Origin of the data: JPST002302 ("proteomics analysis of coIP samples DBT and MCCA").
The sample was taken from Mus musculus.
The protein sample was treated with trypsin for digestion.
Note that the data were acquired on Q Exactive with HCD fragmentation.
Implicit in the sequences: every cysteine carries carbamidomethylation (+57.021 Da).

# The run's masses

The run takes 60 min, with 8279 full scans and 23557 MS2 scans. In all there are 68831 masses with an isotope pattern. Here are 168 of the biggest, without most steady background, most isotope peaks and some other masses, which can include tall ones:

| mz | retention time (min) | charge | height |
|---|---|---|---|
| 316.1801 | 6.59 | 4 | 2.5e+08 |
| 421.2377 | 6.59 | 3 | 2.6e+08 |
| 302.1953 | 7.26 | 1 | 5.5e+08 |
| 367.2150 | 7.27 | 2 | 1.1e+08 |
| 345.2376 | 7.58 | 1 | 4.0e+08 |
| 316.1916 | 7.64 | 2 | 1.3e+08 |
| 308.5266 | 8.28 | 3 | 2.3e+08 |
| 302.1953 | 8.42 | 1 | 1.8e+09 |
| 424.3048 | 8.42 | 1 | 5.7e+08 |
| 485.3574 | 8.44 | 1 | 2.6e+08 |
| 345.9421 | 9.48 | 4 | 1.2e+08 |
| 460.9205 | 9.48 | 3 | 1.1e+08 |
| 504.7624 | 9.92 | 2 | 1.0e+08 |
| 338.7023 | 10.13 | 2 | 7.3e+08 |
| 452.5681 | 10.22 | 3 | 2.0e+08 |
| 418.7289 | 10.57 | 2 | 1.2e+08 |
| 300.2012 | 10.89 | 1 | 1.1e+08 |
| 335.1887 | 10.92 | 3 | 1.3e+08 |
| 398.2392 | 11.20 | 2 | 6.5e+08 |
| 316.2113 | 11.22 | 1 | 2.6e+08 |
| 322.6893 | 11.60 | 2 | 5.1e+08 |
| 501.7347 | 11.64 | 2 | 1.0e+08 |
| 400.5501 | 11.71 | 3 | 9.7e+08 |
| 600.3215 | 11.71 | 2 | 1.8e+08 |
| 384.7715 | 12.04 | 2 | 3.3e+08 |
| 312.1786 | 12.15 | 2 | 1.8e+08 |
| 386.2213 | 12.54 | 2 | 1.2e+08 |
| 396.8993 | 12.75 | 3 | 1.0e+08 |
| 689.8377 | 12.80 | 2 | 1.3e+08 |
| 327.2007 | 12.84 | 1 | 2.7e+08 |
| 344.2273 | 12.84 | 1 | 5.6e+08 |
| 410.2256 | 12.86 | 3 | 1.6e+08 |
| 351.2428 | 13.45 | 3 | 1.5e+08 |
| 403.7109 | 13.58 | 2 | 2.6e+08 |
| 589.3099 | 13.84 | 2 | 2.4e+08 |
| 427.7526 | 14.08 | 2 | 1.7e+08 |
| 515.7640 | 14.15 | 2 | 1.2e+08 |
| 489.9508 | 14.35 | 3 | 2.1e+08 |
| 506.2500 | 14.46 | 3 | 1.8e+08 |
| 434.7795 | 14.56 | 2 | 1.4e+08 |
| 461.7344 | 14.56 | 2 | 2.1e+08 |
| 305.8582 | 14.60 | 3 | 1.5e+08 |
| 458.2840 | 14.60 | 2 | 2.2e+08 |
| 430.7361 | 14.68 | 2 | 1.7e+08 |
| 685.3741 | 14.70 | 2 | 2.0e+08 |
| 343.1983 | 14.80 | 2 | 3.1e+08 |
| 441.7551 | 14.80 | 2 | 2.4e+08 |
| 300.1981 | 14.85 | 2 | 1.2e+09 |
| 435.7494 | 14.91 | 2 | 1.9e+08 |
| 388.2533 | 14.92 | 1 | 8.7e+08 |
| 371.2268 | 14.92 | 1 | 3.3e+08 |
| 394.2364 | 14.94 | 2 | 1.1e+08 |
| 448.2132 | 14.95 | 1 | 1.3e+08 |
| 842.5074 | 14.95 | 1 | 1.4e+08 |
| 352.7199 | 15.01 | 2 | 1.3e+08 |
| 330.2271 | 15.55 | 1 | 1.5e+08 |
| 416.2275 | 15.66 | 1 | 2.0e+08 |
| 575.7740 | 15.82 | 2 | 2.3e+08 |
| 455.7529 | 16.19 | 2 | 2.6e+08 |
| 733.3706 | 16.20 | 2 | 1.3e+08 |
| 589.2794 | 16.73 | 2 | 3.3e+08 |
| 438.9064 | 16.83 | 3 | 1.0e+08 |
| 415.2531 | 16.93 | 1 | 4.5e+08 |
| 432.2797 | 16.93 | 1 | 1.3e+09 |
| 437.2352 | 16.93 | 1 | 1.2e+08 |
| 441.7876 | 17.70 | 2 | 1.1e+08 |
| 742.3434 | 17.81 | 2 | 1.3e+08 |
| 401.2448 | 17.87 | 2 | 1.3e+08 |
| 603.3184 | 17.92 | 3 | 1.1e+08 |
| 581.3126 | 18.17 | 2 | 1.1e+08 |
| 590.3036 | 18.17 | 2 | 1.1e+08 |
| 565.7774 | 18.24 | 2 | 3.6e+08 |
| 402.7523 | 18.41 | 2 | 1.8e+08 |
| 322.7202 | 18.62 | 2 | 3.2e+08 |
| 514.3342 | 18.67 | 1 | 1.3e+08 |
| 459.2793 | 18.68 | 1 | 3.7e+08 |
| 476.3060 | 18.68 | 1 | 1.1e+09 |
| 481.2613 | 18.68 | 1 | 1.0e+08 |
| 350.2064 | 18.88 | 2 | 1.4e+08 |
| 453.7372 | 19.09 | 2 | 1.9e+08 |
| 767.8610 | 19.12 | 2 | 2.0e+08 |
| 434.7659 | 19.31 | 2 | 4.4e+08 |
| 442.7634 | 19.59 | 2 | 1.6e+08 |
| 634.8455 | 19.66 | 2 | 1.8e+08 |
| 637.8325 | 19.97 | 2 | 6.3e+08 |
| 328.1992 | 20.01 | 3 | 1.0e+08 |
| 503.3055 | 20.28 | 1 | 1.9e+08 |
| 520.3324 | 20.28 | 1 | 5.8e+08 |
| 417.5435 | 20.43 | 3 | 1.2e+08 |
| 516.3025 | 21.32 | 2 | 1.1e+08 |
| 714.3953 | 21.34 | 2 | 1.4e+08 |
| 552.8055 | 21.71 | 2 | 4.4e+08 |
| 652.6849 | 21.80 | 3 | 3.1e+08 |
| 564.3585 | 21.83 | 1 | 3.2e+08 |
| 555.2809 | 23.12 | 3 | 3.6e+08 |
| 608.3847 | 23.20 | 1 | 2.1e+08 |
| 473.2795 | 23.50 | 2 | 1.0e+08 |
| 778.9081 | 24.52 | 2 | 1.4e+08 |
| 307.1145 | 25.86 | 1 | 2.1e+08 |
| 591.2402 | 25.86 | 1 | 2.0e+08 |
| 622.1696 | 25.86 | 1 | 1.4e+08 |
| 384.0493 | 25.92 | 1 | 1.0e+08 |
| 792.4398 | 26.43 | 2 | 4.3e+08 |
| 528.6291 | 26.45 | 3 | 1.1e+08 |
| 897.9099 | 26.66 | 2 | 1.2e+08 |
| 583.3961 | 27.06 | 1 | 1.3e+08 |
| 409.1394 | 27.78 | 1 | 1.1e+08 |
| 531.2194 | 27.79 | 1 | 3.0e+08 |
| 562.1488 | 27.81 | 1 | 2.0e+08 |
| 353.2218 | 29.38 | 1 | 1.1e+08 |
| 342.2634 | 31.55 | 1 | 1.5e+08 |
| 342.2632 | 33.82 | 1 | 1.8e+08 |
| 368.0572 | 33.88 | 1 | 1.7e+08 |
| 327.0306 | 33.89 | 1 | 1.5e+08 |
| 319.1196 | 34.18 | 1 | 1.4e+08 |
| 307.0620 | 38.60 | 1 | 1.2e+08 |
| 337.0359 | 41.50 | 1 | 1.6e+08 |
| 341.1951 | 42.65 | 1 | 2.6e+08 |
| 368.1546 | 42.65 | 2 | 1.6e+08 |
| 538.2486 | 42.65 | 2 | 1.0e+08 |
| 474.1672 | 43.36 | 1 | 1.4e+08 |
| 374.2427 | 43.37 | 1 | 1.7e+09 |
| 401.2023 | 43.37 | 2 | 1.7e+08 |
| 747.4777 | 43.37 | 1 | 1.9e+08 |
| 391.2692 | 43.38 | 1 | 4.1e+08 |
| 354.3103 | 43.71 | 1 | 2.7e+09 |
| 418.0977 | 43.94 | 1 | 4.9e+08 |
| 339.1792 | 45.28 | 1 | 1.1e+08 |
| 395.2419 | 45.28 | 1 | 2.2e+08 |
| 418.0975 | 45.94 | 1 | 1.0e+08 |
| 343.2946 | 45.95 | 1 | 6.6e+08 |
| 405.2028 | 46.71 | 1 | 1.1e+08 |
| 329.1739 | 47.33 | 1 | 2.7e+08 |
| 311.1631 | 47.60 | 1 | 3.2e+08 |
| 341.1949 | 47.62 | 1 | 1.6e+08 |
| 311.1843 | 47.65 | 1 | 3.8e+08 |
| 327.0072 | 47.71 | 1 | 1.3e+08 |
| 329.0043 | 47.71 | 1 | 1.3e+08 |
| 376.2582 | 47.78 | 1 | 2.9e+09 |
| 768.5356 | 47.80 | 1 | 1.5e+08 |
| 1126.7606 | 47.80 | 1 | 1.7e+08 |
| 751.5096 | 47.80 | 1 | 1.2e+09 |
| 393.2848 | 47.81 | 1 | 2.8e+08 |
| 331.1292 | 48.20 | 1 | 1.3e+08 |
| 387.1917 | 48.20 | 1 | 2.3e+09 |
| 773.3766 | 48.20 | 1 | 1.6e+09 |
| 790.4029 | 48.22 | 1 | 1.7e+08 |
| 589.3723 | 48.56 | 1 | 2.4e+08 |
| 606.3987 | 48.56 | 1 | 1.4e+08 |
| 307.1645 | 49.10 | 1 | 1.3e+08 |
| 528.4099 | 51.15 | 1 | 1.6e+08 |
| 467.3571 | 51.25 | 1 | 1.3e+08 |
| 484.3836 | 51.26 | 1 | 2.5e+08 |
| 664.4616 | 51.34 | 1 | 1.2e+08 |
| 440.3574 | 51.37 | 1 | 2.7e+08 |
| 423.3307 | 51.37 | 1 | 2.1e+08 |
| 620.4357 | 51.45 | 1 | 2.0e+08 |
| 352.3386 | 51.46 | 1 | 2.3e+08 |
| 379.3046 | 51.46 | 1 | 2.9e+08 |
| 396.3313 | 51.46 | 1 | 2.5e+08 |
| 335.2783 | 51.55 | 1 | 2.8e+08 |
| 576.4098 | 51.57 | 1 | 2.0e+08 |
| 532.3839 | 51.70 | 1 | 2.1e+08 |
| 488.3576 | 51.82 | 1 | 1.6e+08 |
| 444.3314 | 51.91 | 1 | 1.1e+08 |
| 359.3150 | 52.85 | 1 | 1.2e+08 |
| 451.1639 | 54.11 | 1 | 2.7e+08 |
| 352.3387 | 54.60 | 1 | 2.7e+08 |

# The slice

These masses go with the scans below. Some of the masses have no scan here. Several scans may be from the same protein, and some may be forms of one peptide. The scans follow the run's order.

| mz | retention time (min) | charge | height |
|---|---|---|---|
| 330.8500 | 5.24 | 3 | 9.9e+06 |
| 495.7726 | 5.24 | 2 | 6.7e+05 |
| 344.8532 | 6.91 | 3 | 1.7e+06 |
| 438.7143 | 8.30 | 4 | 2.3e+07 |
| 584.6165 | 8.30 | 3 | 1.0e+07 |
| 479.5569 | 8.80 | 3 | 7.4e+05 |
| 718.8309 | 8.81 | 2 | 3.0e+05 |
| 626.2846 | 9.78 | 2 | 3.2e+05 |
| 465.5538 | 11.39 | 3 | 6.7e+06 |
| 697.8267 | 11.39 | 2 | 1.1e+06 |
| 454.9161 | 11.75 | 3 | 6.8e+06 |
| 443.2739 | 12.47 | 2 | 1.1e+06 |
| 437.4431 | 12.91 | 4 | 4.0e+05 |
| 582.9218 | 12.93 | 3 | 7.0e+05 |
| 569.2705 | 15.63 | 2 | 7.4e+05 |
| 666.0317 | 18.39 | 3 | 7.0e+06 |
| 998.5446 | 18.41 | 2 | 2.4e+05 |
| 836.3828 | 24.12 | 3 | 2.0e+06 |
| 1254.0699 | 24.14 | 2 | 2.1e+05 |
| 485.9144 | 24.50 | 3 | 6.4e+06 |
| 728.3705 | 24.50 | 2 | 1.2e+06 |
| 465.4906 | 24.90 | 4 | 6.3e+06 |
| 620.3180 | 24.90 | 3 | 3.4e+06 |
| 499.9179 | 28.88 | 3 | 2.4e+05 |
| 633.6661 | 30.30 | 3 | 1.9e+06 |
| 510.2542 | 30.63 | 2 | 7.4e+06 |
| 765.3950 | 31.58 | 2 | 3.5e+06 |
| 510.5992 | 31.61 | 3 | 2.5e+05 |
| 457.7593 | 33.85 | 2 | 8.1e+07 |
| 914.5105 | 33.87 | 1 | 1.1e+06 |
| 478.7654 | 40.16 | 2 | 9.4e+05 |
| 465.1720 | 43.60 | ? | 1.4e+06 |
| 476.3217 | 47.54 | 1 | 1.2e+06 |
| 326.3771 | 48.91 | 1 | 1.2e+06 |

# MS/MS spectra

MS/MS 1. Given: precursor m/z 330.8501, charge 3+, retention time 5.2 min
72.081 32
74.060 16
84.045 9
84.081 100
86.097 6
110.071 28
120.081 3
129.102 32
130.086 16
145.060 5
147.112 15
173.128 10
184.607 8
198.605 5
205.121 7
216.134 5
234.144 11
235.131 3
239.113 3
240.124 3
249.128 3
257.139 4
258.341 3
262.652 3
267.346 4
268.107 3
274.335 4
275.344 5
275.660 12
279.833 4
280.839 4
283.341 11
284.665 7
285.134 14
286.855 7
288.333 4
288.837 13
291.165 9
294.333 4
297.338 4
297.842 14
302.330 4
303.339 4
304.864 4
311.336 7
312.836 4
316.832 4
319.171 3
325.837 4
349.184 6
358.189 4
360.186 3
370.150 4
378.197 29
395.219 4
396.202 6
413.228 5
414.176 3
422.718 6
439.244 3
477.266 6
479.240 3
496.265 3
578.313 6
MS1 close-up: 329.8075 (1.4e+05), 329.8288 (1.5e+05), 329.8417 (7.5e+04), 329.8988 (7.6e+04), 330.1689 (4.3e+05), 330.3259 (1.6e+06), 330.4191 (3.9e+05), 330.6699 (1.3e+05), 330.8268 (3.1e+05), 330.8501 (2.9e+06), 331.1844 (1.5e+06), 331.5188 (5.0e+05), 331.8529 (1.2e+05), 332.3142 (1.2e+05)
Marked peaks:
y1 +K: 147.112
y1 2+: 74.060
y2 +S: 234.144
y3 +G: 291.165
y4 +S: 378.197
y5 +V: 477.266
y6 +T: 578.313
y7 2+ +H: 358.189
b3 +KFH: 413.228
b8 2+: 422.718
y1-H2O: 129.102
y1-NH3: 130.086
y2-H2O: 216.134
y4-H2O: 360.186
y7-H2O 2+: 349.184
b3-H2O: 395.219
b3-NH3: 396.202
b3-NH3 2+: 198.605
b4-H2O: 496.265
b4-NH3 2+: 249.128
V immonium: 72.081
K-NH3 immonium: 84.081
H immonium: 110.071
F immonium: 120.081
Assignment: KFHTVSGSK (confidence 99%)
From: Heterogeneous nuclear ribonucleoprotein A/B (Hnrnpab, Q99020)

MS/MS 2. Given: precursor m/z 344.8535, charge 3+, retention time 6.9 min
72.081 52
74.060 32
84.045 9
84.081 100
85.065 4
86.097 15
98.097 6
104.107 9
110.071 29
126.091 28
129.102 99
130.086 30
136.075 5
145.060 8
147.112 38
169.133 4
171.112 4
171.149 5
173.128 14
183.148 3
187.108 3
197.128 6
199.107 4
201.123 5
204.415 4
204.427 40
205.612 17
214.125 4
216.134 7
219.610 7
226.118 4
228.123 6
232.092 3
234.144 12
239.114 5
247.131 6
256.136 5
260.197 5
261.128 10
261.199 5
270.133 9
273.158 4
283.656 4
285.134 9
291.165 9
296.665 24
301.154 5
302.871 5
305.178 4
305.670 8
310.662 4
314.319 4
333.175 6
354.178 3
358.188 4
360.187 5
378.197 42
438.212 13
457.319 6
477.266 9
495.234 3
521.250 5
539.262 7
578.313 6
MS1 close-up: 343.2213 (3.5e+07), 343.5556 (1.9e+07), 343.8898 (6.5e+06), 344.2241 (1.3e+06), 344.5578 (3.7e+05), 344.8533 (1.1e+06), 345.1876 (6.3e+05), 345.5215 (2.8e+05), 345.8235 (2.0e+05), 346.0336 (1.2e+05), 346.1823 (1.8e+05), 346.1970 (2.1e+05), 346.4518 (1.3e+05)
Against scan 1, this peptide measures about 42.01 Da heavier. The peaks in common include that scan's y1, y1 2+, y2, y3, y4, y5, y6 and y7 2+.
Marked peaks:
y1 +K: 147.112
y1 2+: 74.060
y2 +S: 234.144
y3 +G: 291.165
y4 +S: 378.197
y5 +V: 477.266
y6 +T: 578.313
y7 2+ +H: 358.188
b1 +[Acetyl]-K: 171.112
b3 2+ +FH: 228.123
y1-H2O: 129.102
y1-NH3: 130.086
y2-H2O: 216.134
y3-H2O: 273.158
y4-H2O: 360.187
b2-NH3: 301.154
b3-NH3: 438.212
b3-NH3 2+: 219.610
b4-NH3: 539.262
b4-NH3 2+: 270.133
int. SGS: 232.092
V immonium: 72.081
K-NH3 immonium: 84.081
H immonium: 110.071
Assignment: [Acetyl]-KFHTVSGSK (confidence 80%) or K[Acetyl]FHTVSGSK (confidence 5%)
The site of the modification is ambiguous.
From: Heterogeneous nuclear ribonucleoprotein A/B (Hnrnpab, Q99020)

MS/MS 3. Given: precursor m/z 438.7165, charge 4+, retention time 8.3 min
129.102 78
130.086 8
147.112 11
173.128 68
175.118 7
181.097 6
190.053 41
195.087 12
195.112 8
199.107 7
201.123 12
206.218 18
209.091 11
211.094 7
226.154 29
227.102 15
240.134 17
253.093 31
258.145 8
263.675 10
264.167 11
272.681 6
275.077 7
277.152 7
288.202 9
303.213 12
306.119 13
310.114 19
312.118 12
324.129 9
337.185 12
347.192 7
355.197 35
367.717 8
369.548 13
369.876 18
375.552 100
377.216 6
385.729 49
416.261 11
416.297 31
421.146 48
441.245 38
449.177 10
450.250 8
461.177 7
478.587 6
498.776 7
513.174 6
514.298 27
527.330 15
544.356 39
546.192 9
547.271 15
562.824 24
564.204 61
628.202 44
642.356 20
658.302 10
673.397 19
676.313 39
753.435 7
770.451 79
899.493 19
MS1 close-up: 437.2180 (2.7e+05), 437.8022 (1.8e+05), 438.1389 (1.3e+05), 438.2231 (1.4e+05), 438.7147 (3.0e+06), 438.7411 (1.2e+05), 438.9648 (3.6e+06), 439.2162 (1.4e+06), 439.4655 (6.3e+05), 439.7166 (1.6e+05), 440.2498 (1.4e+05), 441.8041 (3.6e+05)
Marked peaks:
y1 +K: 147.112
y2 +R: 303.213
y3 +L: 416.297
y4 +Q: 544.356
y4 2+: 272.681
y5 +E: 673.397
y6 +P: 770.451
y6 2+: 385.729
y7 +E: 899.493
y7 2+: 450.250
y8 2+ +K: 514.298
y9 2+ +P: 562.824
y9 3+: 375.552
y12 3+ +GHD: 478.587
b1 +[Acetyl]-M[Oxidation]: 190.053
b4 +EGH: 513.174
b5 +D: 628.202
y1-H2O: 129.102
y1-NH3: 130.086
y4-NH3: 527.330
y4-NH3 2+: 264.167
y6-NH3 2+: 377.216
y7-H2O 2+: 441.245
b3-CH4SO: 312.118
b4-CH4SO: 449.177
b5-CH4SO: 564.204
int. GH: 195.087
int. EP-CO: 199.107
int. EP-H2O: 209.091
int. PK: 226.154
int. EP: 227.102
int. KE-H2O: 240.134
int. HD: 253.093
int. KE: 258.145
int. EGH-H2O: 306.119
int. GHD: 310.114
int. EGH: 324.129
int. PKE-H2O: 337.185
int. PKE: 355.197
Assignment: [Acetyl]-M[Oxidation]EGHDPKEPEQLRK (confidence 99%)
From: a variant or close relative of Heterogeneous nuclear ribonucleoprotein A3 (Hnrnpa3, Q8BG05)

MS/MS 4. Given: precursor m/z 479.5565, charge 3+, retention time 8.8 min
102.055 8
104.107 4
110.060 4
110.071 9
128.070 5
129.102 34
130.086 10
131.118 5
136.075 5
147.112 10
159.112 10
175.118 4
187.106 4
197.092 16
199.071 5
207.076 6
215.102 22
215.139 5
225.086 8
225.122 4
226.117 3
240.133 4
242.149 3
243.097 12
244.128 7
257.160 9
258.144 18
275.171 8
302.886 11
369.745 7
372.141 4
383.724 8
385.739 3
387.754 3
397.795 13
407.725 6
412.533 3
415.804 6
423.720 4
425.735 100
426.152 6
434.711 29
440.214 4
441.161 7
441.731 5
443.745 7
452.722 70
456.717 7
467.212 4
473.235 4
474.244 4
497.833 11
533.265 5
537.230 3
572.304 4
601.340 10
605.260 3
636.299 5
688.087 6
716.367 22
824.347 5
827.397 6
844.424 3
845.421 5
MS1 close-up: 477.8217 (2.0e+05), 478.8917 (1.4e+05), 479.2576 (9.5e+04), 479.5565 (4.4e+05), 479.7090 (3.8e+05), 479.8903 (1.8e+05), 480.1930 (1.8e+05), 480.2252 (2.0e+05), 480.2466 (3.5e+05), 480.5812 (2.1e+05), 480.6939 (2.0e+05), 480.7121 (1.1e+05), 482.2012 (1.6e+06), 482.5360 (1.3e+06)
Marked peaks:
y1 +K: 147.112
y2 +Q: 275.171
y4 +M[Oxidation]D: 537.230
y5 +V: 636.299
y7 2+ +DK: 440.214
y9 2+ +SV: 533.265
b2 +[Delta:H(2)C(2)]-ES: 243.097
b3 +E: 372.141
y1-H2O: 129.102
y1-NH3: 130.086
y2-H2O: 257.160
y2-NH3: 258.144
y4-CH4SO: 473.235
y5-CH4SO: 572.304
b2-H2O: 225.086
b4-H2O: 441.161
a1: 128.070
a2: 215.102
E immonium: 102.055
Assignment: [Delta:H(2)C(2)]-ESESVDKVM[Oxidation]DQK (confidence 85%)
From: Heterogeneous nuclear ribonucleoprotein D0 (Hnrnpd, Q60668)

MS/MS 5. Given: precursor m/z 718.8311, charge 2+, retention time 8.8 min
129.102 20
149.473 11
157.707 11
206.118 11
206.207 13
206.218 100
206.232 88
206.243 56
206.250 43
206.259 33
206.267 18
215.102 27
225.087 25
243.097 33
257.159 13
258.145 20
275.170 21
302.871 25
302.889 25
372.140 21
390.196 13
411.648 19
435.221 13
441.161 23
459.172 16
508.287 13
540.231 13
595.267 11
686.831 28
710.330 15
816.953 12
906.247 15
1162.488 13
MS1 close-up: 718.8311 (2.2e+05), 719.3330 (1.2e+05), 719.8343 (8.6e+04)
Marked peaks:
y2 +QK: 275.170
y3 +D: 390.196
b2 +[Delta:H(2)C(2)]-ES: 243.097
b3 +E: 372.140
b4 +S: 459.172
b10: 1162.488
y1-H2O: 129.102
y2-H2O: 257.159
y2-NH3: 258.145
b2-H2O: 225.087
b4-H2O: 441.161
b5-H2O: 540.231
a2: 215.102
precursor-CH4SO 2+: 686.831
Assignment: [Delta:H(2)C(2)]-ESESVDKVM[Oxidation]DQK (confidence 40%)
From: Heterogeneous nuclear ribonucleoprotein D0 (Hnrnpd, Q60668), if the peptide is right

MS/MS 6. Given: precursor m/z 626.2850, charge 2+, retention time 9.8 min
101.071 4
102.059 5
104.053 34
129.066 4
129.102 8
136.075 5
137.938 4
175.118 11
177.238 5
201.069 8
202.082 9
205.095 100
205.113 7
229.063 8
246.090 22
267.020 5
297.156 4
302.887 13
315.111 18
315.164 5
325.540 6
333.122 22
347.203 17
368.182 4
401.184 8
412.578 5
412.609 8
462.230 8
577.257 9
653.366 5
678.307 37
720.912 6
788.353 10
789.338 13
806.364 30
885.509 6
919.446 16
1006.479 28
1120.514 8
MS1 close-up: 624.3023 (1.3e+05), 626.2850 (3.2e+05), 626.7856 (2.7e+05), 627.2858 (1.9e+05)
Marked peaks:
y1 +R: 175.118
y3 +TA: 347.203
y4 +D: 462.230
y5 +D: 577.257
y6 +T: 678.307
y7 +Q: 806.364
y8 +L: 919.446
y9 +S: 1006.479
y10 +N: 1120.514
b2 +MN: 246.090
b3 +S: 333.122
y7-H2O: 788.353
y7-NH3: 789.338
b2-NH3: 229.063
b3-H2O: 315.111
int. NS: 202.082
int. NSL-H2O: 297.156
int. NSL: 315.164
Q immonium: 101.071
M immonium: 104.053
Assignment: MNSLQTDDTAR (confidence 99%)
From: IgM heavy chain VDJ region (X5J5N0)

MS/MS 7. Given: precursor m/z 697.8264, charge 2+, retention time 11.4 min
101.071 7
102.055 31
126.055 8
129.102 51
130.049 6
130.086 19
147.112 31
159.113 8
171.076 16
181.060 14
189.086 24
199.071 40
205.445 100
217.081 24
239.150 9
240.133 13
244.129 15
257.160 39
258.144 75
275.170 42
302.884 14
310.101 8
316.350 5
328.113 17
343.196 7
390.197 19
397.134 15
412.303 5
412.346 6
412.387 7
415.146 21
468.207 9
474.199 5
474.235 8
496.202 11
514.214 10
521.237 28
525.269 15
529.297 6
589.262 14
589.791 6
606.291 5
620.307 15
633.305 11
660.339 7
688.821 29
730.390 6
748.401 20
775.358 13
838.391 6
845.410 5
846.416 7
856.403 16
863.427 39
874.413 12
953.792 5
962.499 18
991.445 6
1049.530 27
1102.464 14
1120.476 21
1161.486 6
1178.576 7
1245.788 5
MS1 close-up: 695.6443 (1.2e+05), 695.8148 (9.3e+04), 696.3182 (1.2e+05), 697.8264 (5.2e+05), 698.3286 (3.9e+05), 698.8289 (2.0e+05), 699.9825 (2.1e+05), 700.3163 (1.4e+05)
Marked peaks:
y1 +K: 147.112
y2 +Q: 275.170
y3 +D: 390.197
y4 +M: 521.237
y5 +V: 620.307
y6 +K: 748.401
y7 +D: 863.427
y8 +V: 962.499
y9 +S: 1049.530
y9 2+: 525.269
y10 +E: 1178.576
y10 2+: 589.791
y11 2+ +S: 633.305
b2 +ES: 217.081
b7: 775.358
b8 +V: 874.413
b10 +MD: 1120.476
y1-H2O: 129.102
y1-NH3: 130.086
y2-H2O: 257.160
y2-NH3: 258.144
y6-H2O: 730.390
y7-H2O: 845.410
b2-H2O: 199.071
b3-H2O: 328.113
b4-H2O: 415.146
b5-H2O: 514.214
b8-H2O: 856.403
b10-H2O: 1102.464
a1: 102.055
a2: 189.086
a8: 846.416
precursor-H2O 2+: 688.821
int. DK: 244.129
int. VDK: 343.196
int. VMDQ: 474.199
int. DKVM: 474.235
Q immonium: 101.071
Assignment: ESESVDKVMDQK (confidence 99%)
From: Heterogeneous nuclear ribonucleoprotein D0 (Hnrnpd, Q60668)

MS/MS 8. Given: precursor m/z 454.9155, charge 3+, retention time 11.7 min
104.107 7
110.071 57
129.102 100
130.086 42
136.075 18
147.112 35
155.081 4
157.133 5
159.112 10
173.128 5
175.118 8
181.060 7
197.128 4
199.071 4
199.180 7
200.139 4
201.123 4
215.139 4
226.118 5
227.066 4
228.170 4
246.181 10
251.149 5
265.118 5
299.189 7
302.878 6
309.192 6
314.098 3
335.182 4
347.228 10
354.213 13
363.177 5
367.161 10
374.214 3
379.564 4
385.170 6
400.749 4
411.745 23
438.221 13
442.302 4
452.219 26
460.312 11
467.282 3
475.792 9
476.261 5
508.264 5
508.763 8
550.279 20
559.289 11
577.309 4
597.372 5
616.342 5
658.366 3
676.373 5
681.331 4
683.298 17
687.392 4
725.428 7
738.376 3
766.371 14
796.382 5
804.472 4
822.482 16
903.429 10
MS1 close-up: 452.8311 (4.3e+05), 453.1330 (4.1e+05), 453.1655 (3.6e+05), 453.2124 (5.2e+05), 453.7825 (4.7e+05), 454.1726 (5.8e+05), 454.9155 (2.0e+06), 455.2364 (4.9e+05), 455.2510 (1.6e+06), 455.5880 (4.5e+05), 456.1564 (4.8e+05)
Marked peaks:
y1 +K: 147.112
y2 +V: 246.181
y3 +T: 347.228
y4 +L: 460.312
y5 +H: 597.372
y5 2+: 299.189
y7 +GA: 725.428
y8 +P: 822.482
y8 2+: 411.745
y9 2+ +K: 475.792
y11 3+ +SV: 379.564
b2 +E[Dehydrated]D: 227.066
b3 +S: 314.098
b8: 766.371
b9 +H: 903.429
b9 2+: 452.219
b10 2+ +L: 508.763
b11 2+ +T: 559.289
y1-H2O: 129.102
y1-NH3: 130.086
y2-H2O: 228.170
y4-H2O: 442.302
y7-H2O 2+: 354.213
y8-H2O: 804.472
y9-NH3 2+: 467.282
b11-H2O 2+: 550.279
a2: 199.071
a8: 738.376
int. PG: 155.081
int. TV-CO: 173.128
int. LT-H2O: 197.128
int. TV: 201.123
int. LT: 215.139
int. PGA: 226.118
int. HL: 251.149
int. PGAH: 363.177
int. PGAHL: 476.261
int. PGAHLT: 577.309
H immonium: 110.071
Assignment: E[Dehydrated]DSVKPGAHLTVK (confidence 30%) or ED[Dehydrated]SVKPGAHLTVK (confidence 30%) or EDS[Dehydrated]VKPGAHLTVK (confidence 25%)
The site of the modification is ambiguous.
From: Heterogeneous nuclear ribonucleoprotein A3 (Hnrnpa3, Q8BG05)

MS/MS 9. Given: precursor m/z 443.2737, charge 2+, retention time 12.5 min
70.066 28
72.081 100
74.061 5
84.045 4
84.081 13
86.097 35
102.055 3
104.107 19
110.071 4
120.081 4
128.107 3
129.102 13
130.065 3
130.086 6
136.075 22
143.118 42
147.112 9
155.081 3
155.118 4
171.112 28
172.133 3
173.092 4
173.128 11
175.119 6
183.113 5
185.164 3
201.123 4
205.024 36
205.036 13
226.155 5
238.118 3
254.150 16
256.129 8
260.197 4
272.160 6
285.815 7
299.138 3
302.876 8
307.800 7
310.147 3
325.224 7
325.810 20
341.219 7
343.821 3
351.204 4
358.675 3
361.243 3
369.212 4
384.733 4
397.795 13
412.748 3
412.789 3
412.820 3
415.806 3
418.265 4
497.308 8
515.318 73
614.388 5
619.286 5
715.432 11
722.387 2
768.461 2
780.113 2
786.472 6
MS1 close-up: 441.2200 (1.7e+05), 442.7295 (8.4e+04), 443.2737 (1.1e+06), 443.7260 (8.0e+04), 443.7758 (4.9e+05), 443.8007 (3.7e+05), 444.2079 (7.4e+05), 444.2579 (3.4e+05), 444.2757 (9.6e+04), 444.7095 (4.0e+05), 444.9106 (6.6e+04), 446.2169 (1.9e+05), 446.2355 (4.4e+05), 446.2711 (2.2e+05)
Marked peaks:
y1 +K: 147.112
y2 +L: 260.197
y3 +T: 361.243
y4 +G: 418.265
y5 +P: 515.318
y6 +V: 614.388
y7 +T: 715.432
y8 +A: 786.472
b2 +VA: 171.112
b3 +T: 272.160
y1-H2O: 129.102
y1-NH3: 130.086
y4-NH3 2+: 201.123
y5-H2O: 497.308
y8-H2O: 768.461
y8-H2O 2+: 384.733
b3-H2O: 254.150
a2: 143.118
int. PG: 155.081
int. AT: 173.092
int. PGT-H2O: 238.118
int. PGT: 256.129
int. ATVP: 369.212
P immonium: 70.066
V immonium: 72.081
T immonium: 74.061
K-NH3 immonium: 84.081
L/I immonium: 86.097
Assignment: VATVPGTLK (confidence 99%)
From: Large ribosomal subunit protein uL30 (Rpl7, P14148)

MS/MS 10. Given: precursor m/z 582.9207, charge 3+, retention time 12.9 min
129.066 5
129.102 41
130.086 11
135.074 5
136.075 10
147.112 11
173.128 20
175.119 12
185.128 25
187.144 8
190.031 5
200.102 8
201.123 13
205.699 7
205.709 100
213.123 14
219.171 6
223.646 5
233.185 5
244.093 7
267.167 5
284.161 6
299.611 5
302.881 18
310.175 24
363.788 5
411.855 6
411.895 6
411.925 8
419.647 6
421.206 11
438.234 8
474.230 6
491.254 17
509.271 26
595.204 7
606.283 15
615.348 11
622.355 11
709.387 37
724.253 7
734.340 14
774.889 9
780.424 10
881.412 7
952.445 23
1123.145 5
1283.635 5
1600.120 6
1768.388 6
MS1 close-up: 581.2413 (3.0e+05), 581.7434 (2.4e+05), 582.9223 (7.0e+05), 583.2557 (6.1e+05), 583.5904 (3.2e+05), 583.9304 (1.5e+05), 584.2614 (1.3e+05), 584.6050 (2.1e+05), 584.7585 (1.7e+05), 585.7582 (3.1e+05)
Marked peaks:
y1 +K: 147.112
y2 +Y: 310.175
y3 +Q: 438.234
y4 +A: 509.271
y5 +L: 622.355
y6 +S: 709.387
y7 +A: 780.424
b5: 595.204
b6 +E: 724.253
b7 2+ +N: 419.647
y1-H2O: 129.102
y1-NH3: 130.086
y3-NH3: 421.206
Y immonium: 136.075
Assignment: LKNEGENEASLAQYK + an iron(III) ion in place of three protons (+52.911 Da) (site open) (confidence 90%)
From: Small ribosomal subunit protein mS35 (Mrps35, Q8BJZ4)

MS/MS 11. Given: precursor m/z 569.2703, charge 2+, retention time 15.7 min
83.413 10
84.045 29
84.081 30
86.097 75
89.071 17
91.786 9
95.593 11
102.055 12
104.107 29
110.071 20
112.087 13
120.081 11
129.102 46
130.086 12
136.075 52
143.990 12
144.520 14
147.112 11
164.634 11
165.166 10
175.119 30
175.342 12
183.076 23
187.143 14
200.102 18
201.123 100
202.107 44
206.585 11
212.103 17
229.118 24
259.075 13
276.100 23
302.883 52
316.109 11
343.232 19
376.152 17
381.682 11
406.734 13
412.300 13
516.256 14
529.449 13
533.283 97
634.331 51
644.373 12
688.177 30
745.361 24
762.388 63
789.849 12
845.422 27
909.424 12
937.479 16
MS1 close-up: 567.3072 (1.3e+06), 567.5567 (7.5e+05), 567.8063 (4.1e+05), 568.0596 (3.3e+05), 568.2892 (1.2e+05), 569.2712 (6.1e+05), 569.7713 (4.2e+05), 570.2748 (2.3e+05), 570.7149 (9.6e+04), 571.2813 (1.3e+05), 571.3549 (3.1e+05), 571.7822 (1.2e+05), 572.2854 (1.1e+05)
Marked peaks:
y1 +R: 175.119
y4 +PNF: 533.283
y5 +T: 634.331
y6 +Q: 762.388
y7 +M[Oxidation]: 909.424
b2 +DL: 229.118
b3 +M[Oxidation]: 376.152
y4-NH3: 516.256
y6-NH3: 745.361
y7-CH4SO: 845.422
a2: 201.123
int. PN: 212.103
int. M[Oxidation]Q: 276.100
Q-NH3 immonium: 84.045
L/I immonium: 86.097
R-NH3 immonium: 112.087
F immonium: 120.081
Assignment: DLM[Oxidation]QTPNFR (confidence 99%)
From: Glycerol-3-phosphate dehydrogenase [NAD(+)], cytoplasmic (Gpd1, P13707)

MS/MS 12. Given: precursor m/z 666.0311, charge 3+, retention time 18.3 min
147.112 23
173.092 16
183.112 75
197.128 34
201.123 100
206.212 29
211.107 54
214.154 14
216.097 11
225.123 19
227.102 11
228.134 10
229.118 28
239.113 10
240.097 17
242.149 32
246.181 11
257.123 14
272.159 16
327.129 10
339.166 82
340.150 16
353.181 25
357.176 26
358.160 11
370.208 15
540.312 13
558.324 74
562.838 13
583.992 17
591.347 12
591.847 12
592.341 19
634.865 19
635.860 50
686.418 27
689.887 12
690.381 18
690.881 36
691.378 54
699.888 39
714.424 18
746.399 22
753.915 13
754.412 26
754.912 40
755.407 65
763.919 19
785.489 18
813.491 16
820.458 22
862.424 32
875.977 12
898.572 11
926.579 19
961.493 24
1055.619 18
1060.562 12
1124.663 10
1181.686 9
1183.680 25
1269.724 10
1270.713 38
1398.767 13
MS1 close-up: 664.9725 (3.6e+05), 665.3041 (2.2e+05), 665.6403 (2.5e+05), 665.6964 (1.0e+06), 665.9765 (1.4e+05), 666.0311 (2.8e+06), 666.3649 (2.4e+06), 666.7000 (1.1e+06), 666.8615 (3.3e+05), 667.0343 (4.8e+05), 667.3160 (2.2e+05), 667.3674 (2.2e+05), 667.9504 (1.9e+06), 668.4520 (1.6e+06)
Marked peaks:
y1 +K: 147.112
y2 +V: 246.181
y6: 558.324
y7 +R: 714.424
y8 +V: 813.491
y9 +L: 926.579
y10 +E: 1055.619
y12 +GA: 1183.680
y12 2+: 592.341
y13 +S: 1270.713
y13 2+: 635.860
y14 +Q: 1398.767
y14 2+: 699.888
y15 2+ +Q: 763.919
y16 2+ +L: 820.458
b2 +Q[Deamidated]V: 229.118
b3 +Q: 357.176
y6-H2O: 540.312
y14-H2O 2+: 690.881
y14-NH3 2+: 691.378
y15-H2O 2+: 754.912
y15-NH3 2+: 755.407
y17-NH3 2+: 875.977
b2-H2O: 211.107
b3-H2O: 339.166
b3-NH3: 340.150
a2: 201.123
int. QL-CO: 214.154
int. QS: 216.097
int. VQ: 228.134
int. QL: 242.149
int. QQ: 257.123
int. QLQ: 370.208
Assignment: Q[Deamidated]VQLQQSGAELVRPGASVK (confidence 95%) or QVQ[Deamidated]LQQSGAELVRPGASVK (confidence 5%)
The site of the modification is ambiguous.
From: Immunoglobulin heavy variable V1-23 (Ighv1-23, A0A0A6YVW3)

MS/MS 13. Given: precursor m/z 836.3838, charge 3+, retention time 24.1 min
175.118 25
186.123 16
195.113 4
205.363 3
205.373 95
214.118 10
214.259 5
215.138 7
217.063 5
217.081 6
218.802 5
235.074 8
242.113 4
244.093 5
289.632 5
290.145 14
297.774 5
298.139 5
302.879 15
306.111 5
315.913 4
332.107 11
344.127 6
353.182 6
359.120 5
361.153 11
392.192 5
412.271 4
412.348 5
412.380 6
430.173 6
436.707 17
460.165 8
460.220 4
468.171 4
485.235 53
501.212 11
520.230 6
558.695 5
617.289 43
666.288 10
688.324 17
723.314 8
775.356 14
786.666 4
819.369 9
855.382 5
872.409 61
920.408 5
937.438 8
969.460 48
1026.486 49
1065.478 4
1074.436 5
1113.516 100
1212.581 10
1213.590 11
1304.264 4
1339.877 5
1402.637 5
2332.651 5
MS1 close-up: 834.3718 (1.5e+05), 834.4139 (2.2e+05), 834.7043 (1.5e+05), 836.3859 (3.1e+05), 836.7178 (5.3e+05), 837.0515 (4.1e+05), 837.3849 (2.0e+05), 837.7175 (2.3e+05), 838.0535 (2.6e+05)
Marked peaks:
y1 +R: 175.118
y2 +D: 290.145
y4 +TE: 520.230
y5 +P: 617.289
y6 +A: 688.324
y7 +S: 775.356
y8 +P: 872.409
y8 2+: 436.707
y9 +P: 969.460
y9 2+: 485.235
y10 +G: 1026.486
y11 +S: 1113.516
y12 +V: 1212.581
b2 +NV: 214.118
b3 +M[Oxidation]: 361.153
b6 +SAF: 666.288
b7 +G: 723.314
b9 +LT: 937.438
y8-NH3: 855.382
y21-NH3 2+: 1065.478
b3-NH3: 344.127
b4-H2O: 430.173
b5-H2O: 501.212
b8-NH3: 819.369
b9-NH3: 920.408
a2: 186.123
int. PP: 195.113
int. LT: 215.138
int. M[Oxidation]S-H2O: 217.063
int. TD: 217.081
int. M[Oxidation]S: 235.074
int. SGP: 242.113
int. DQ: 244.093
int. M[Oxidation]SA: 306.111
int. TDD: 332.107
int. PPSA: 353.182
int. DDQ: 359.120
int. TDDQ: 460.165
y12 iso1: 1213.590
Assignment: NVM[Oxidation]SAFGLTDDQVSGPPSAPTEDR (confidence 99%)
From: TFG protein (Tfg, Q9Z1A1)

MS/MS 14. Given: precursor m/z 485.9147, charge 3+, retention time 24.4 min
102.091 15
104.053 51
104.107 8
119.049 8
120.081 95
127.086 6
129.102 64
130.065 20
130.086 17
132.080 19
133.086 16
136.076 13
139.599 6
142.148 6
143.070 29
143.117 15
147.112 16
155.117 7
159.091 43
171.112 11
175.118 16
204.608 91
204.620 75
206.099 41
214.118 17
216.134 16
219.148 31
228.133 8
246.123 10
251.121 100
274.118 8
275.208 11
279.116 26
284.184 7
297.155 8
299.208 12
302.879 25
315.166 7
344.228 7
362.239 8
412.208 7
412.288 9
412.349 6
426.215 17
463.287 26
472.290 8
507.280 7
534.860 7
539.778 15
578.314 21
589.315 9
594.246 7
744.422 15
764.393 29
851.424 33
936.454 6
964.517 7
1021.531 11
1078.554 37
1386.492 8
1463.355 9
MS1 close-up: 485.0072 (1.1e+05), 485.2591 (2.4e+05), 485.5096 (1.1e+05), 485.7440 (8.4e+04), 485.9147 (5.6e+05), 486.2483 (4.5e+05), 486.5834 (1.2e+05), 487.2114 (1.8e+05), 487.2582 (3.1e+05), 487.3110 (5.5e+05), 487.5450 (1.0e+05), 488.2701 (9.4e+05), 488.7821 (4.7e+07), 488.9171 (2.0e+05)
Marked peaks:
y1 +K: 147.112
y2 +K: 275.208
y3 +S: 362.239
y4 +T: 463.287
y5 +D: 578.314
y6 +W: 764.393
y7 +S: 851.424
y7 2+: 426.215
y8 +L: 964.517
y9 +G: 1021.531
y10 +G: 1078.554
y10 2+: 539.778
y11 2+ +V: 589.315
b2 +MF: 279.116
y1-H2O: 129.102
y1-NH3: 130.086
y3-H2O: 344.228
a2: 251.121
int. GL-CO: 143.117
int. GL: 171.112
int. VGG: 214.118
int. SK: 216.134
int. GGL: 228.133
int. SW-CO: 246.123
int. SW: 274.118
int. GGLS: 315.166
M immonium: 104.053
F immonium: 120.081
W immonium: 159.091
Assignment: MFVGGLSWDTSKK (confidence 99%)
From: Heterogeneous nuclear ribonucleoprotein A/B (Hnrnpab, Q99020)

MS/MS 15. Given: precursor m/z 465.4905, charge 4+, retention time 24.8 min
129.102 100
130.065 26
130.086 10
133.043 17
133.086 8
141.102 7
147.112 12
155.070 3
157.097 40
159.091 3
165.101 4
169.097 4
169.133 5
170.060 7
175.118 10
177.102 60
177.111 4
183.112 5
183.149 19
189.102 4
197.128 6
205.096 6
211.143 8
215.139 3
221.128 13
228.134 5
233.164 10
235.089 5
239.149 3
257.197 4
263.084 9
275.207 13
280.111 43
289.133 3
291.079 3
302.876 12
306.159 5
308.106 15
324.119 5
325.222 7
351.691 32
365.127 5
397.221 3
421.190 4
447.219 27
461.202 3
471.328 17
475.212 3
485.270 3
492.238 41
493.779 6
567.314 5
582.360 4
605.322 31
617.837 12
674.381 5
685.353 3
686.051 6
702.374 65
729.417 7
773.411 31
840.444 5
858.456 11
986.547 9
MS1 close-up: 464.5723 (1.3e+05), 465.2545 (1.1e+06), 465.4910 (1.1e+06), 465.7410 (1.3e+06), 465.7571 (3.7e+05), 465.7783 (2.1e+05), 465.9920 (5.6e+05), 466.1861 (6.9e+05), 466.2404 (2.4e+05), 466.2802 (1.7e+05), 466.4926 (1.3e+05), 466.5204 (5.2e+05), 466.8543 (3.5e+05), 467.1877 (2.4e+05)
Marked peaks:
y1 +K: 147.112
y2 +K: 275.207
y4 +PV: 471.328
y6 +EE: 729.417
y7 +E: 858.456
y8 +K: 986.547
y8 2+: 493.779
y9 2+ +F: 567.314
y10 2+ +T: 617.837
y11 2+ +I: 674.381
b2 +GF: 205.096
b3 +C: 365.127
y1-H2O: 129.102
y1-NH3: 130.086
y2-H2O: 257.197
y5-H2O: 582.360
y7-H2O: 840.444
y8-NH3 2+: 485.270
b8-H2O 2+: 492.238
a2: 177.102
int. PVK: 325.222
int. CFI: 421.190
C(cam) immonium: 133.043
Assignment: GFCFITFKEEEPVKK (confidence 99%)
From: Heterogeneous nuclear ribonucleoprotein D0 (Hnrnpd, Q60668)

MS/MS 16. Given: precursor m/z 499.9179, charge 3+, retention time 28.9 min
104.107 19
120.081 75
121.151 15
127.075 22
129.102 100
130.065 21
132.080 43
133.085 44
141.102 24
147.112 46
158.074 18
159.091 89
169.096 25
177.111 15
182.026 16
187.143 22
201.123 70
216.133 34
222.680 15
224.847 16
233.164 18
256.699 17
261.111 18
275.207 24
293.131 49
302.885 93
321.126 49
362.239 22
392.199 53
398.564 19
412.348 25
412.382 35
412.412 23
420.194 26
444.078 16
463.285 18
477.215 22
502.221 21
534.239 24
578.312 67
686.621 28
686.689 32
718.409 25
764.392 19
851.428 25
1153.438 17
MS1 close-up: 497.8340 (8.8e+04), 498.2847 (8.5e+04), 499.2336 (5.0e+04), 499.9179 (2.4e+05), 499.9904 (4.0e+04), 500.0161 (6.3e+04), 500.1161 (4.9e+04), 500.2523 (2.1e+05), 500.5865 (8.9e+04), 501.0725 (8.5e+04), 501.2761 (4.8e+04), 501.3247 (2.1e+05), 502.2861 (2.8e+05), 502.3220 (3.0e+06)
Compared with scan 14, this peptide measures about 42.01 Da heavier. Recurring here: scan 14's y1, y2, y3, y4, y5, y6 and y7. Moved by the same mass: that scan's b2 to 321.126.
Marked peaks:
y1 +K: 147.112
y2 +K: 275.207
y3 +S: 362.239
y4 +T: 463.285
y5 +D: 578.312
y6 +W: 764.392
y7 +S: 851.428
b2 +[Delta:H(2)C(2)]-M[Oxidation]F: 321.126
b3 +V: 420.194
b4 +G: 477.215
b5 +G: 534.239
y1-H2O: 129.102
a2: 293.131
a3: 392.199
int. LS: 201.123
int. SK: 216.133
F immonium: 120.081
W immonium: 159.091
Assignment: [Delta:H(2)C(2)]-M[Oxidation]FVGGLSWDTSKK (confidence 90%)
From: Heterogeneous nuclear ribonucleoprotein A/B (Hnrnpab, Q99020)

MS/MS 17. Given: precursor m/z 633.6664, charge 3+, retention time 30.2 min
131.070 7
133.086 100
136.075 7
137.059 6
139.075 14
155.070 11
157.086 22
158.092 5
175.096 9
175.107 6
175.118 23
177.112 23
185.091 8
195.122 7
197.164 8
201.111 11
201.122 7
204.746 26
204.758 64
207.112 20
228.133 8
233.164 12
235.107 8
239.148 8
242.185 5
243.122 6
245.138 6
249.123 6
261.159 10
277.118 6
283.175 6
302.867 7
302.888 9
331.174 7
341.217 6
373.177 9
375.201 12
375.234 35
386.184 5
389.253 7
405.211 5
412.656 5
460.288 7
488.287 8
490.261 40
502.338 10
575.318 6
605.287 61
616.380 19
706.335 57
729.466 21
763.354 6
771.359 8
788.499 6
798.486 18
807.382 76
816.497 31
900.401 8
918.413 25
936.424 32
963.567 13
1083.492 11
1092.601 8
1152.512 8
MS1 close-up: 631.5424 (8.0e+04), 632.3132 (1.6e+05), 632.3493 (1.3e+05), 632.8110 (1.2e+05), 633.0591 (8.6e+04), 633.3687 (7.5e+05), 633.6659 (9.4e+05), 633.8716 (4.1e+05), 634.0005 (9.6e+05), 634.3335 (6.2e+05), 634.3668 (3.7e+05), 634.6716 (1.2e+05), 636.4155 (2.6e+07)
Marked peaks:
y1 +R: 175.118
y3 +SL: 375.234
y4 +D: 490.261
y5 +D: 605.287
y6 +T: 706.335
y7 +T: 807.382
y8 +E: 936.424
y9 +F: 1083.492
b2 +KL: 242.185
b3 +F: 389.253
b4 +I: 502.338
b6 +GG: 616.380
b7 +L: 729.466
b8 +S: 816.497
b9 +F: 963.567
b10 +E: 1092.601
y1-NH3: 158.092
y8-H2O: 918.413
y10-H2O: 1152.512
b8-H2O: 798.486
a8: 788.499
int. LS: 201.122
int. SF-CO: 207.112
int. IGG: 228.133
int. LF-CO: 233.164
int. SF: 235.107
int. FE-CO: 249.123
int. LF: 261.159
int. FE: 277.118
int. IGGL: 341.217
int. FIGG: 375.201
int. GLSF: 405.211
Assignment: KLFIGGLSFETTDDSLR (confidence 99%)
From: Heterogeneous nuclear ribonucleoprotein A3 (Hnrnpa3, Q8BG05)

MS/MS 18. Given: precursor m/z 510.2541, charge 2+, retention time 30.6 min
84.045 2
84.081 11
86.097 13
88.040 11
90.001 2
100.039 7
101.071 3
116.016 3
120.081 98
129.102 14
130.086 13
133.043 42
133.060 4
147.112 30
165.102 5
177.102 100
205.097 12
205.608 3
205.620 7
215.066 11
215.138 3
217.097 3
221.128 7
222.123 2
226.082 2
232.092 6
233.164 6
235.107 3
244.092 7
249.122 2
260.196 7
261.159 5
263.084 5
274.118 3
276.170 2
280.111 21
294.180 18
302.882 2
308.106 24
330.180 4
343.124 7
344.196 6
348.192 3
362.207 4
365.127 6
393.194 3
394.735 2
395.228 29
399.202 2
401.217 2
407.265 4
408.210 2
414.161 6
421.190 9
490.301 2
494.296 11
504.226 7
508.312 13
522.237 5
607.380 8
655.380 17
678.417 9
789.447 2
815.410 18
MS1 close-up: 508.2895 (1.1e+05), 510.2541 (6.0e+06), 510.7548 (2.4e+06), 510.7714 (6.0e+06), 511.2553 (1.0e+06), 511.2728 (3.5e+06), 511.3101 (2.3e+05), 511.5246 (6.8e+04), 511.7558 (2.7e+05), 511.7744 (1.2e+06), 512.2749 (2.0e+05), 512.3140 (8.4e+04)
Relative to scan 15, the neutral mass is about 839.44 Da lighter. The peaks in common include scan 15's b2, b3 and y1.
Marked peaks:
y1 +K: 147.112
y2 +F: 294.180
y3 +T: 395.228
y4 +I: 508.312
y5 +F: 655.380
y6 +C: 815.410
y6 2+: 408.210
b2 +GF: 205.097
b3 +C: 365.127
y1-H2O: 129.102
y1-NH3: 130.086
y2-H2O: 276.170
y4-H2O: 490.301
y6-H2O 2+: 399.202
a2: 177.102
int. IT: 215.138
int. TF-CO: 221.128
int. FI-CO: 233.164
int. TF: 249.122
int. FI: 261.159
int. FC-CO: 280.111
int. FC: 308.106
int. FIT-H2O: 344.196
int. FIT: 362.207
int. CFI: 421.190
int. CFIT: 522.237
K-NH3 immonium: 84.081
L/I immonium: 86.097
F immonium: 120.081
C(cam) immonium: 133.043
Assignment: GFCFITFK (confidence 99%)
From: Heterogeneous nuclear ribonucleoprotein D0 (Hnrnpd, Q60668)

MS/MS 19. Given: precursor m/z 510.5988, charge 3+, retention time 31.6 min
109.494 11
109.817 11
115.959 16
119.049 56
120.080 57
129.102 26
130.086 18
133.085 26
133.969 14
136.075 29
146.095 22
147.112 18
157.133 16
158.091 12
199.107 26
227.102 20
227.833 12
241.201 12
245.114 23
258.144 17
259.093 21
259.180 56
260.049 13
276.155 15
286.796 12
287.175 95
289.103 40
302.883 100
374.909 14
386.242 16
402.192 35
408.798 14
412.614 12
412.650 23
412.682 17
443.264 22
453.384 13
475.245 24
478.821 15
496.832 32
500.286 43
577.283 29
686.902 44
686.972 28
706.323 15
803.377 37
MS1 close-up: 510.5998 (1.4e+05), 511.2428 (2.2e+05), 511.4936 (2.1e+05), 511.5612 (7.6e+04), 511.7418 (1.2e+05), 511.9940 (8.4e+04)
Marked peaks:
y1 +K: 147.112
y2 +E: 276.155
y5 +ATE: 577.283
y6 +E: 706.323
y7 +P: 803.377
y7 2+: 402.192
b2 +[Delta:H(2)C(2)]-IF: 287.175
b3 +V: 386.242
b4 +G: 443.264
b5 +G: 500.286
y1-H2O: 129.102
y1-NH3: 130.086
y2-H2O: 258.144
y4-NH3 2+: 245.114
a2: 259.180
int. PE-CO: 199.107
int. PE: 227.102
int. EE: 259.093
F immonium: 120.080
Assignment: [Delta:H(2)C(2)]-IFVGGLNPEATEEK (confidence 90%)
From: Heterogeneous nuclear ribonucleoprotein A/B (Hnrnpab, Q99020)

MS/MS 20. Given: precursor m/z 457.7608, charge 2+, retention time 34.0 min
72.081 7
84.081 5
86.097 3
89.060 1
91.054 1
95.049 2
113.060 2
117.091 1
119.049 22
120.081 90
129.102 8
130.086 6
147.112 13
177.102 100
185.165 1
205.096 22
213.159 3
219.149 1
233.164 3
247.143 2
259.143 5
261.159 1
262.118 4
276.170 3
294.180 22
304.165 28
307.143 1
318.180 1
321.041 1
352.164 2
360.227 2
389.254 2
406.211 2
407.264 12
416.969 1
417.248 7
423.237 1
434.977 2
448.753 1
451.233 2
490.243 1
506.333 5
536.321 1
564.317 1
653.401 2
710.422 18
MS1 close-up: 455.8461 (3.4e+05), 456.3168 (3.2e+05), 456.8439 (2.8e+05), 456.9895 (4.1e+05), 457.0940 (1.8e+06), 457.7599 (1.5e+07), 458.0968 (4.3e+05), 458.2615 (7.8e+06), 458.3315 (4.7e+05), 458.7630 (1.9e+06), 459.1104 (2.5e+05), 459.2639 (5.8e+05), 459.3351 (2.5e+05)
Marked peaks:
y1 +K: 147.112
y2 +F: 294.180
y3 +L: 407.264
y4 +V: 506.333
y5 +F: 653.401
y6 +G: 710.422
b2 +GF: 205.096
b3 +G: 262.118
y1-H2O: 129.102
y1-NH3: 130.086
y2-H2O: 276.170
y3-H2O: 389.254
b5-H2O: 490.243
a2: 177.102
precursor-H2O 2+: 448.753
int. VL-CO: 185.165
int. VL: 213.159
int. FV-CO: 219.149
int. LF-CO: 233.164
int. FV: 247.143
int. LF: 261.159
int. GFV: 304.165
int. FGF: 352.164
int. FVL: 360.227
int. GFVL: 417.248
int. FGFV: 451.233
V immonium: 72.081
K-NH3 immonium: 84.081
L/I immonium: 86.097
F immonium: 120.081
Assignment: GFGFVLFK (confidence 99%)
From: Heterogeneous nuclear ribonucleoprotein D0 (Hnrnpd, Q60668) (or a close relative)

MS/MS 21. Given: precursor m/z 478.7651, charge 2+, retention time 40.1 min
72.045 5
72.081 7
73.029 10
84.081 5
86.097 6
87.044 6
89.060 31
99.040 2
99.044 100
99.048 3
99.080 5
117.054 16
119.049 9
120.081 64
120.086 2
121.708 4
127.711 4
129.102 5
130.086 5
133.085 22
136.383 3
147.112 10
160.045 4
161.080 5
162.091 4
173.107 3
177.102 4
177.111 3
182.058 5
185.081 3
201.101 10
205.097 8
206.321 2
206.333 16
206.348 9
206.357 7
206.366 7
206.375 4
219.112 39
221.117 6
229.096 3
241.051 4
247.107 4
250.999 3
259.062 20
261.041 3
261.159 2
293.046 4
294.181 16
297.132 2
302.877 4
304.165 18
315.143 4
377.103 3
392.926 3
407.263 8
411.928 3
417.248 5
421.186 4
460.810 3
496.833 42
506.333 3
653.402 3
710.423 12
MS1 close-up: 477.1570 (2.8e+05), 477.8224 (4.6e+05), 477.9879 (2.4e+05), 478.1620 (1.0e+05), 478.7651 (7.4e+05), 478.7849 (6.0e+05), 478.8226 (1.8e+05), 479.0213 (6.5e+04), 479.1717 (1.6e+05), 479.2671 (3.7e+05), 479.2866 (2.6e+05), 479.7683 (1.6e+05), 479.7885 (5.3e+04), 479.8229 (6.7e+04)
Against scan 20, this peptide measures about 42.01 Da heavier. Shared peaks include scan 20's y1, y2, y3, y4, y5 and y6. Moved by the same mass: that scan's b2 to 247.107.
Marked peaks:
y1 +K: 147.112
y2 +F: 294.181
y3 +L: 407.263
y4 +V: 506.333
y5 +F: 653.402
y6 +G: 710.423
b2 +[Acetyl]-GF: 247.107
y1-H2O: 129.102
y1-NH3: 130.086
b2-H2O: 229.096
a1: 72.045
a2: 219.112
int. GFV: 304.165
int. GFVL: 417.248
V immonium: 72.081
K-NH3 immonium: 84.081
L/I immonium: 86.097
F immonium: 120.081
Assignment: [Acetyl]-GFGFVLFK (confidence 70%)
From: Heterogeneous nuclear ribonucleoprotein D0 (Hnrnpd, Q60668) (or a close relative), if the peptide is right

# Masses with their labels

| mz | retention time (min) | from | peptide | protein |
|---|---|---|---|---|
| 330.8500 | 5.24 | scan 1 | KFHTVSGSK | Hnrnpab |
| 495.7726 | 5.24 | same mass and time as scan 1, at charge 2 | KFHTVSGSK | Hnrnpab |
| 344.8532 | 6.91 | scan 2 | [Acetyl]-KFHTVSGSK (site uncertain) | Hnrnpab |
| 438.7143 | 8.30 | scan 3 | [Acetyl]-M[Oxidation]EGHDPKEPEQLRK | a variant or close relative of Hnrnpa3 |
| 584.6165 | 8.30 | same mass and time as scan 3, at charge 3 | [Acetyl]-M[Oxidation]EGHDPKEPEQLRK | a variant or close relative of Hnrnpa3 |
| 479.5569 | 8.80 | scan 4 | [Delta:H(2)C(2)]-ESESVDKVM[Oxidation]DQK | Hnrnpd |
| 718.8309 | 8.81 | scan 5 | [Delta:H(2)C(2)]-ESESVDKVM[Oxidation]DQK (only a guess) | Hnrnpd, if the peptide is right |
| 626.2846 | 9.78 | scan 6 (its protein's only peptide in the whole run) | MNSLQTDDTAR | IgM heavy chain VDJ region (X5J5N0) (rests on one peptide) |
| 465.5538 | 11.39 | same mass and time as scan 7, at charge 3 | ESESVDKVMDQK | Hnrnpd |
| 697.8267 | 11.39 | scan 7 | ESESVDKVMDQK | Hnrnpd |
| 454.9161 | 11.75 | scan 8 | E[Dehydrated]DSVKPGAHLTVK (site uncertain) | Hnrnpa3 |
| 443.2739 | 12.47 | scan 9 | VATVPGTLK | Rpl7 |
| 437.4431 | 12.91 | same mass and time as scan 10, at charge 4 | LKNEGENEASLAQYK plus an iron(III) ion in place of three protons (+52.911 Da), site not determined | Mrps35 |
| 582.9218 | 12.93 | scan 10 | LKNEGENEASLAQYK and an iron(III) ion in place of three protons (+52.911 Da), position not fixed by the fragments | Mrps35 |
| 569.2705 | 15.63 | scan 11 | DLM[Oxidation]QTPNFR | Gpd1 |
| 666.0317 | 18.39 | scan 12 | Q[Deamidated]VQLQQSGAELVRPGASVK (site uncertain) | Ighv1-23 |
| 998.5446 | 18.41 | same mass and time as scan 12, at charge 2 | Q[Deamidated]VQLQQSGAELVRPGASVK (site uncertain) | Ighv1-23 |
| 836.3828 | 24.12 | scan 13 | NVM[Oxidation]SAFGLTDDQVSGPPSAPTEDR | Tfg |
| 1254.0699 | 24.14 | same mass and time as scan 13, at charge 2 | NVM[Oxidation]SAFGLTDDQVSGPPSAPTEDR | Tfg |
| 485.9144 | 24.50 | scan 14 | MFVGGLSWDTSKK | Hnrnpab |
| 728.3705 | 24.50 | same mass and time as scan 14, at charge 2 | MFVGGLSWDTSKK | Hnrnpab |
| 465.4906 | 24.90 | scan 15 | GFCFITFKEEEPVKK | Hnrnpd |
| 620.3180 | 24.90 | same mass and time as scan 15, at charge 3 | GFCFITFKEEEPVKK | Hnrnpd |
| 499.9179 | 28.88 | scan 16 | [Delta:H(2)C(2)]-M[Oxidation]FVGGLSWDTSKK | Hnrnpab |
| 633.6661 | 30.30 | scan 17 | KLFIGGLSFETTDDSLR | Hnrnpa3 |
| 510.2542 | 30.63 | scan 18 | GFCFITFK | Hnrnpd |
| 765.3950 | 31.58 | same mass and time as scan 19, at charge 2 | [Delta:H(2)C(2)]-IFVGGLNPEATEEK | Hnrnpab |
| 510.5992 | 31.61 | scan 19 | [Delta:H(2)C(2)]-IFVGGLNPEATEEK | Hnrnpab |
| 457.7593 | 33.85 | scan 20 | GFGFVLFK | Hnrnpd (or a close relative) |
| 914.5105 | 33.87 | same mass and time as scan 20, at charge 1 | GFGFVLFK | Hnrnpd (or a close relative) |
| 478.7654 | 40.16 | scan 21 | [Acetyl]-GFGFVLFK (uncertain) | Hnrnpd (or a close relative), if the peptide is right |
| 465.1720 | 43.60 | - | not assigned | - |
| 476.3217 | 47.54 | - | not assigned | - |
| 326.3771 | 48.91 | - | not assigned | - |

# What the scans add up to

- Scans 1, 2, 14, 16 and 19: 3 peptides of Heterogeneous nuclear ribonucleoprotein A/B (Hnrnpab, Q99020). These scans cover residues 77-89, 161-174 and 220-228 of its 285 residues.
- Scans 3, 8 and 17: 3 peptides of Heterogeneous nuclear ribonucleoprotein A3 (Hnrnpa3, Q8BG05) or of its close relatives.
- Scans 4, 7, 15, 18 and 20: 4 peptides of Heterogeneous nuclear ribonucleoprotein D0 (Hnrnpd, Q60668). These scans cover residues 139-158 and 224-238 of its 355 residues. 1 of the peptides could also come from a close relative. Scans 5 and 21 may belong here too.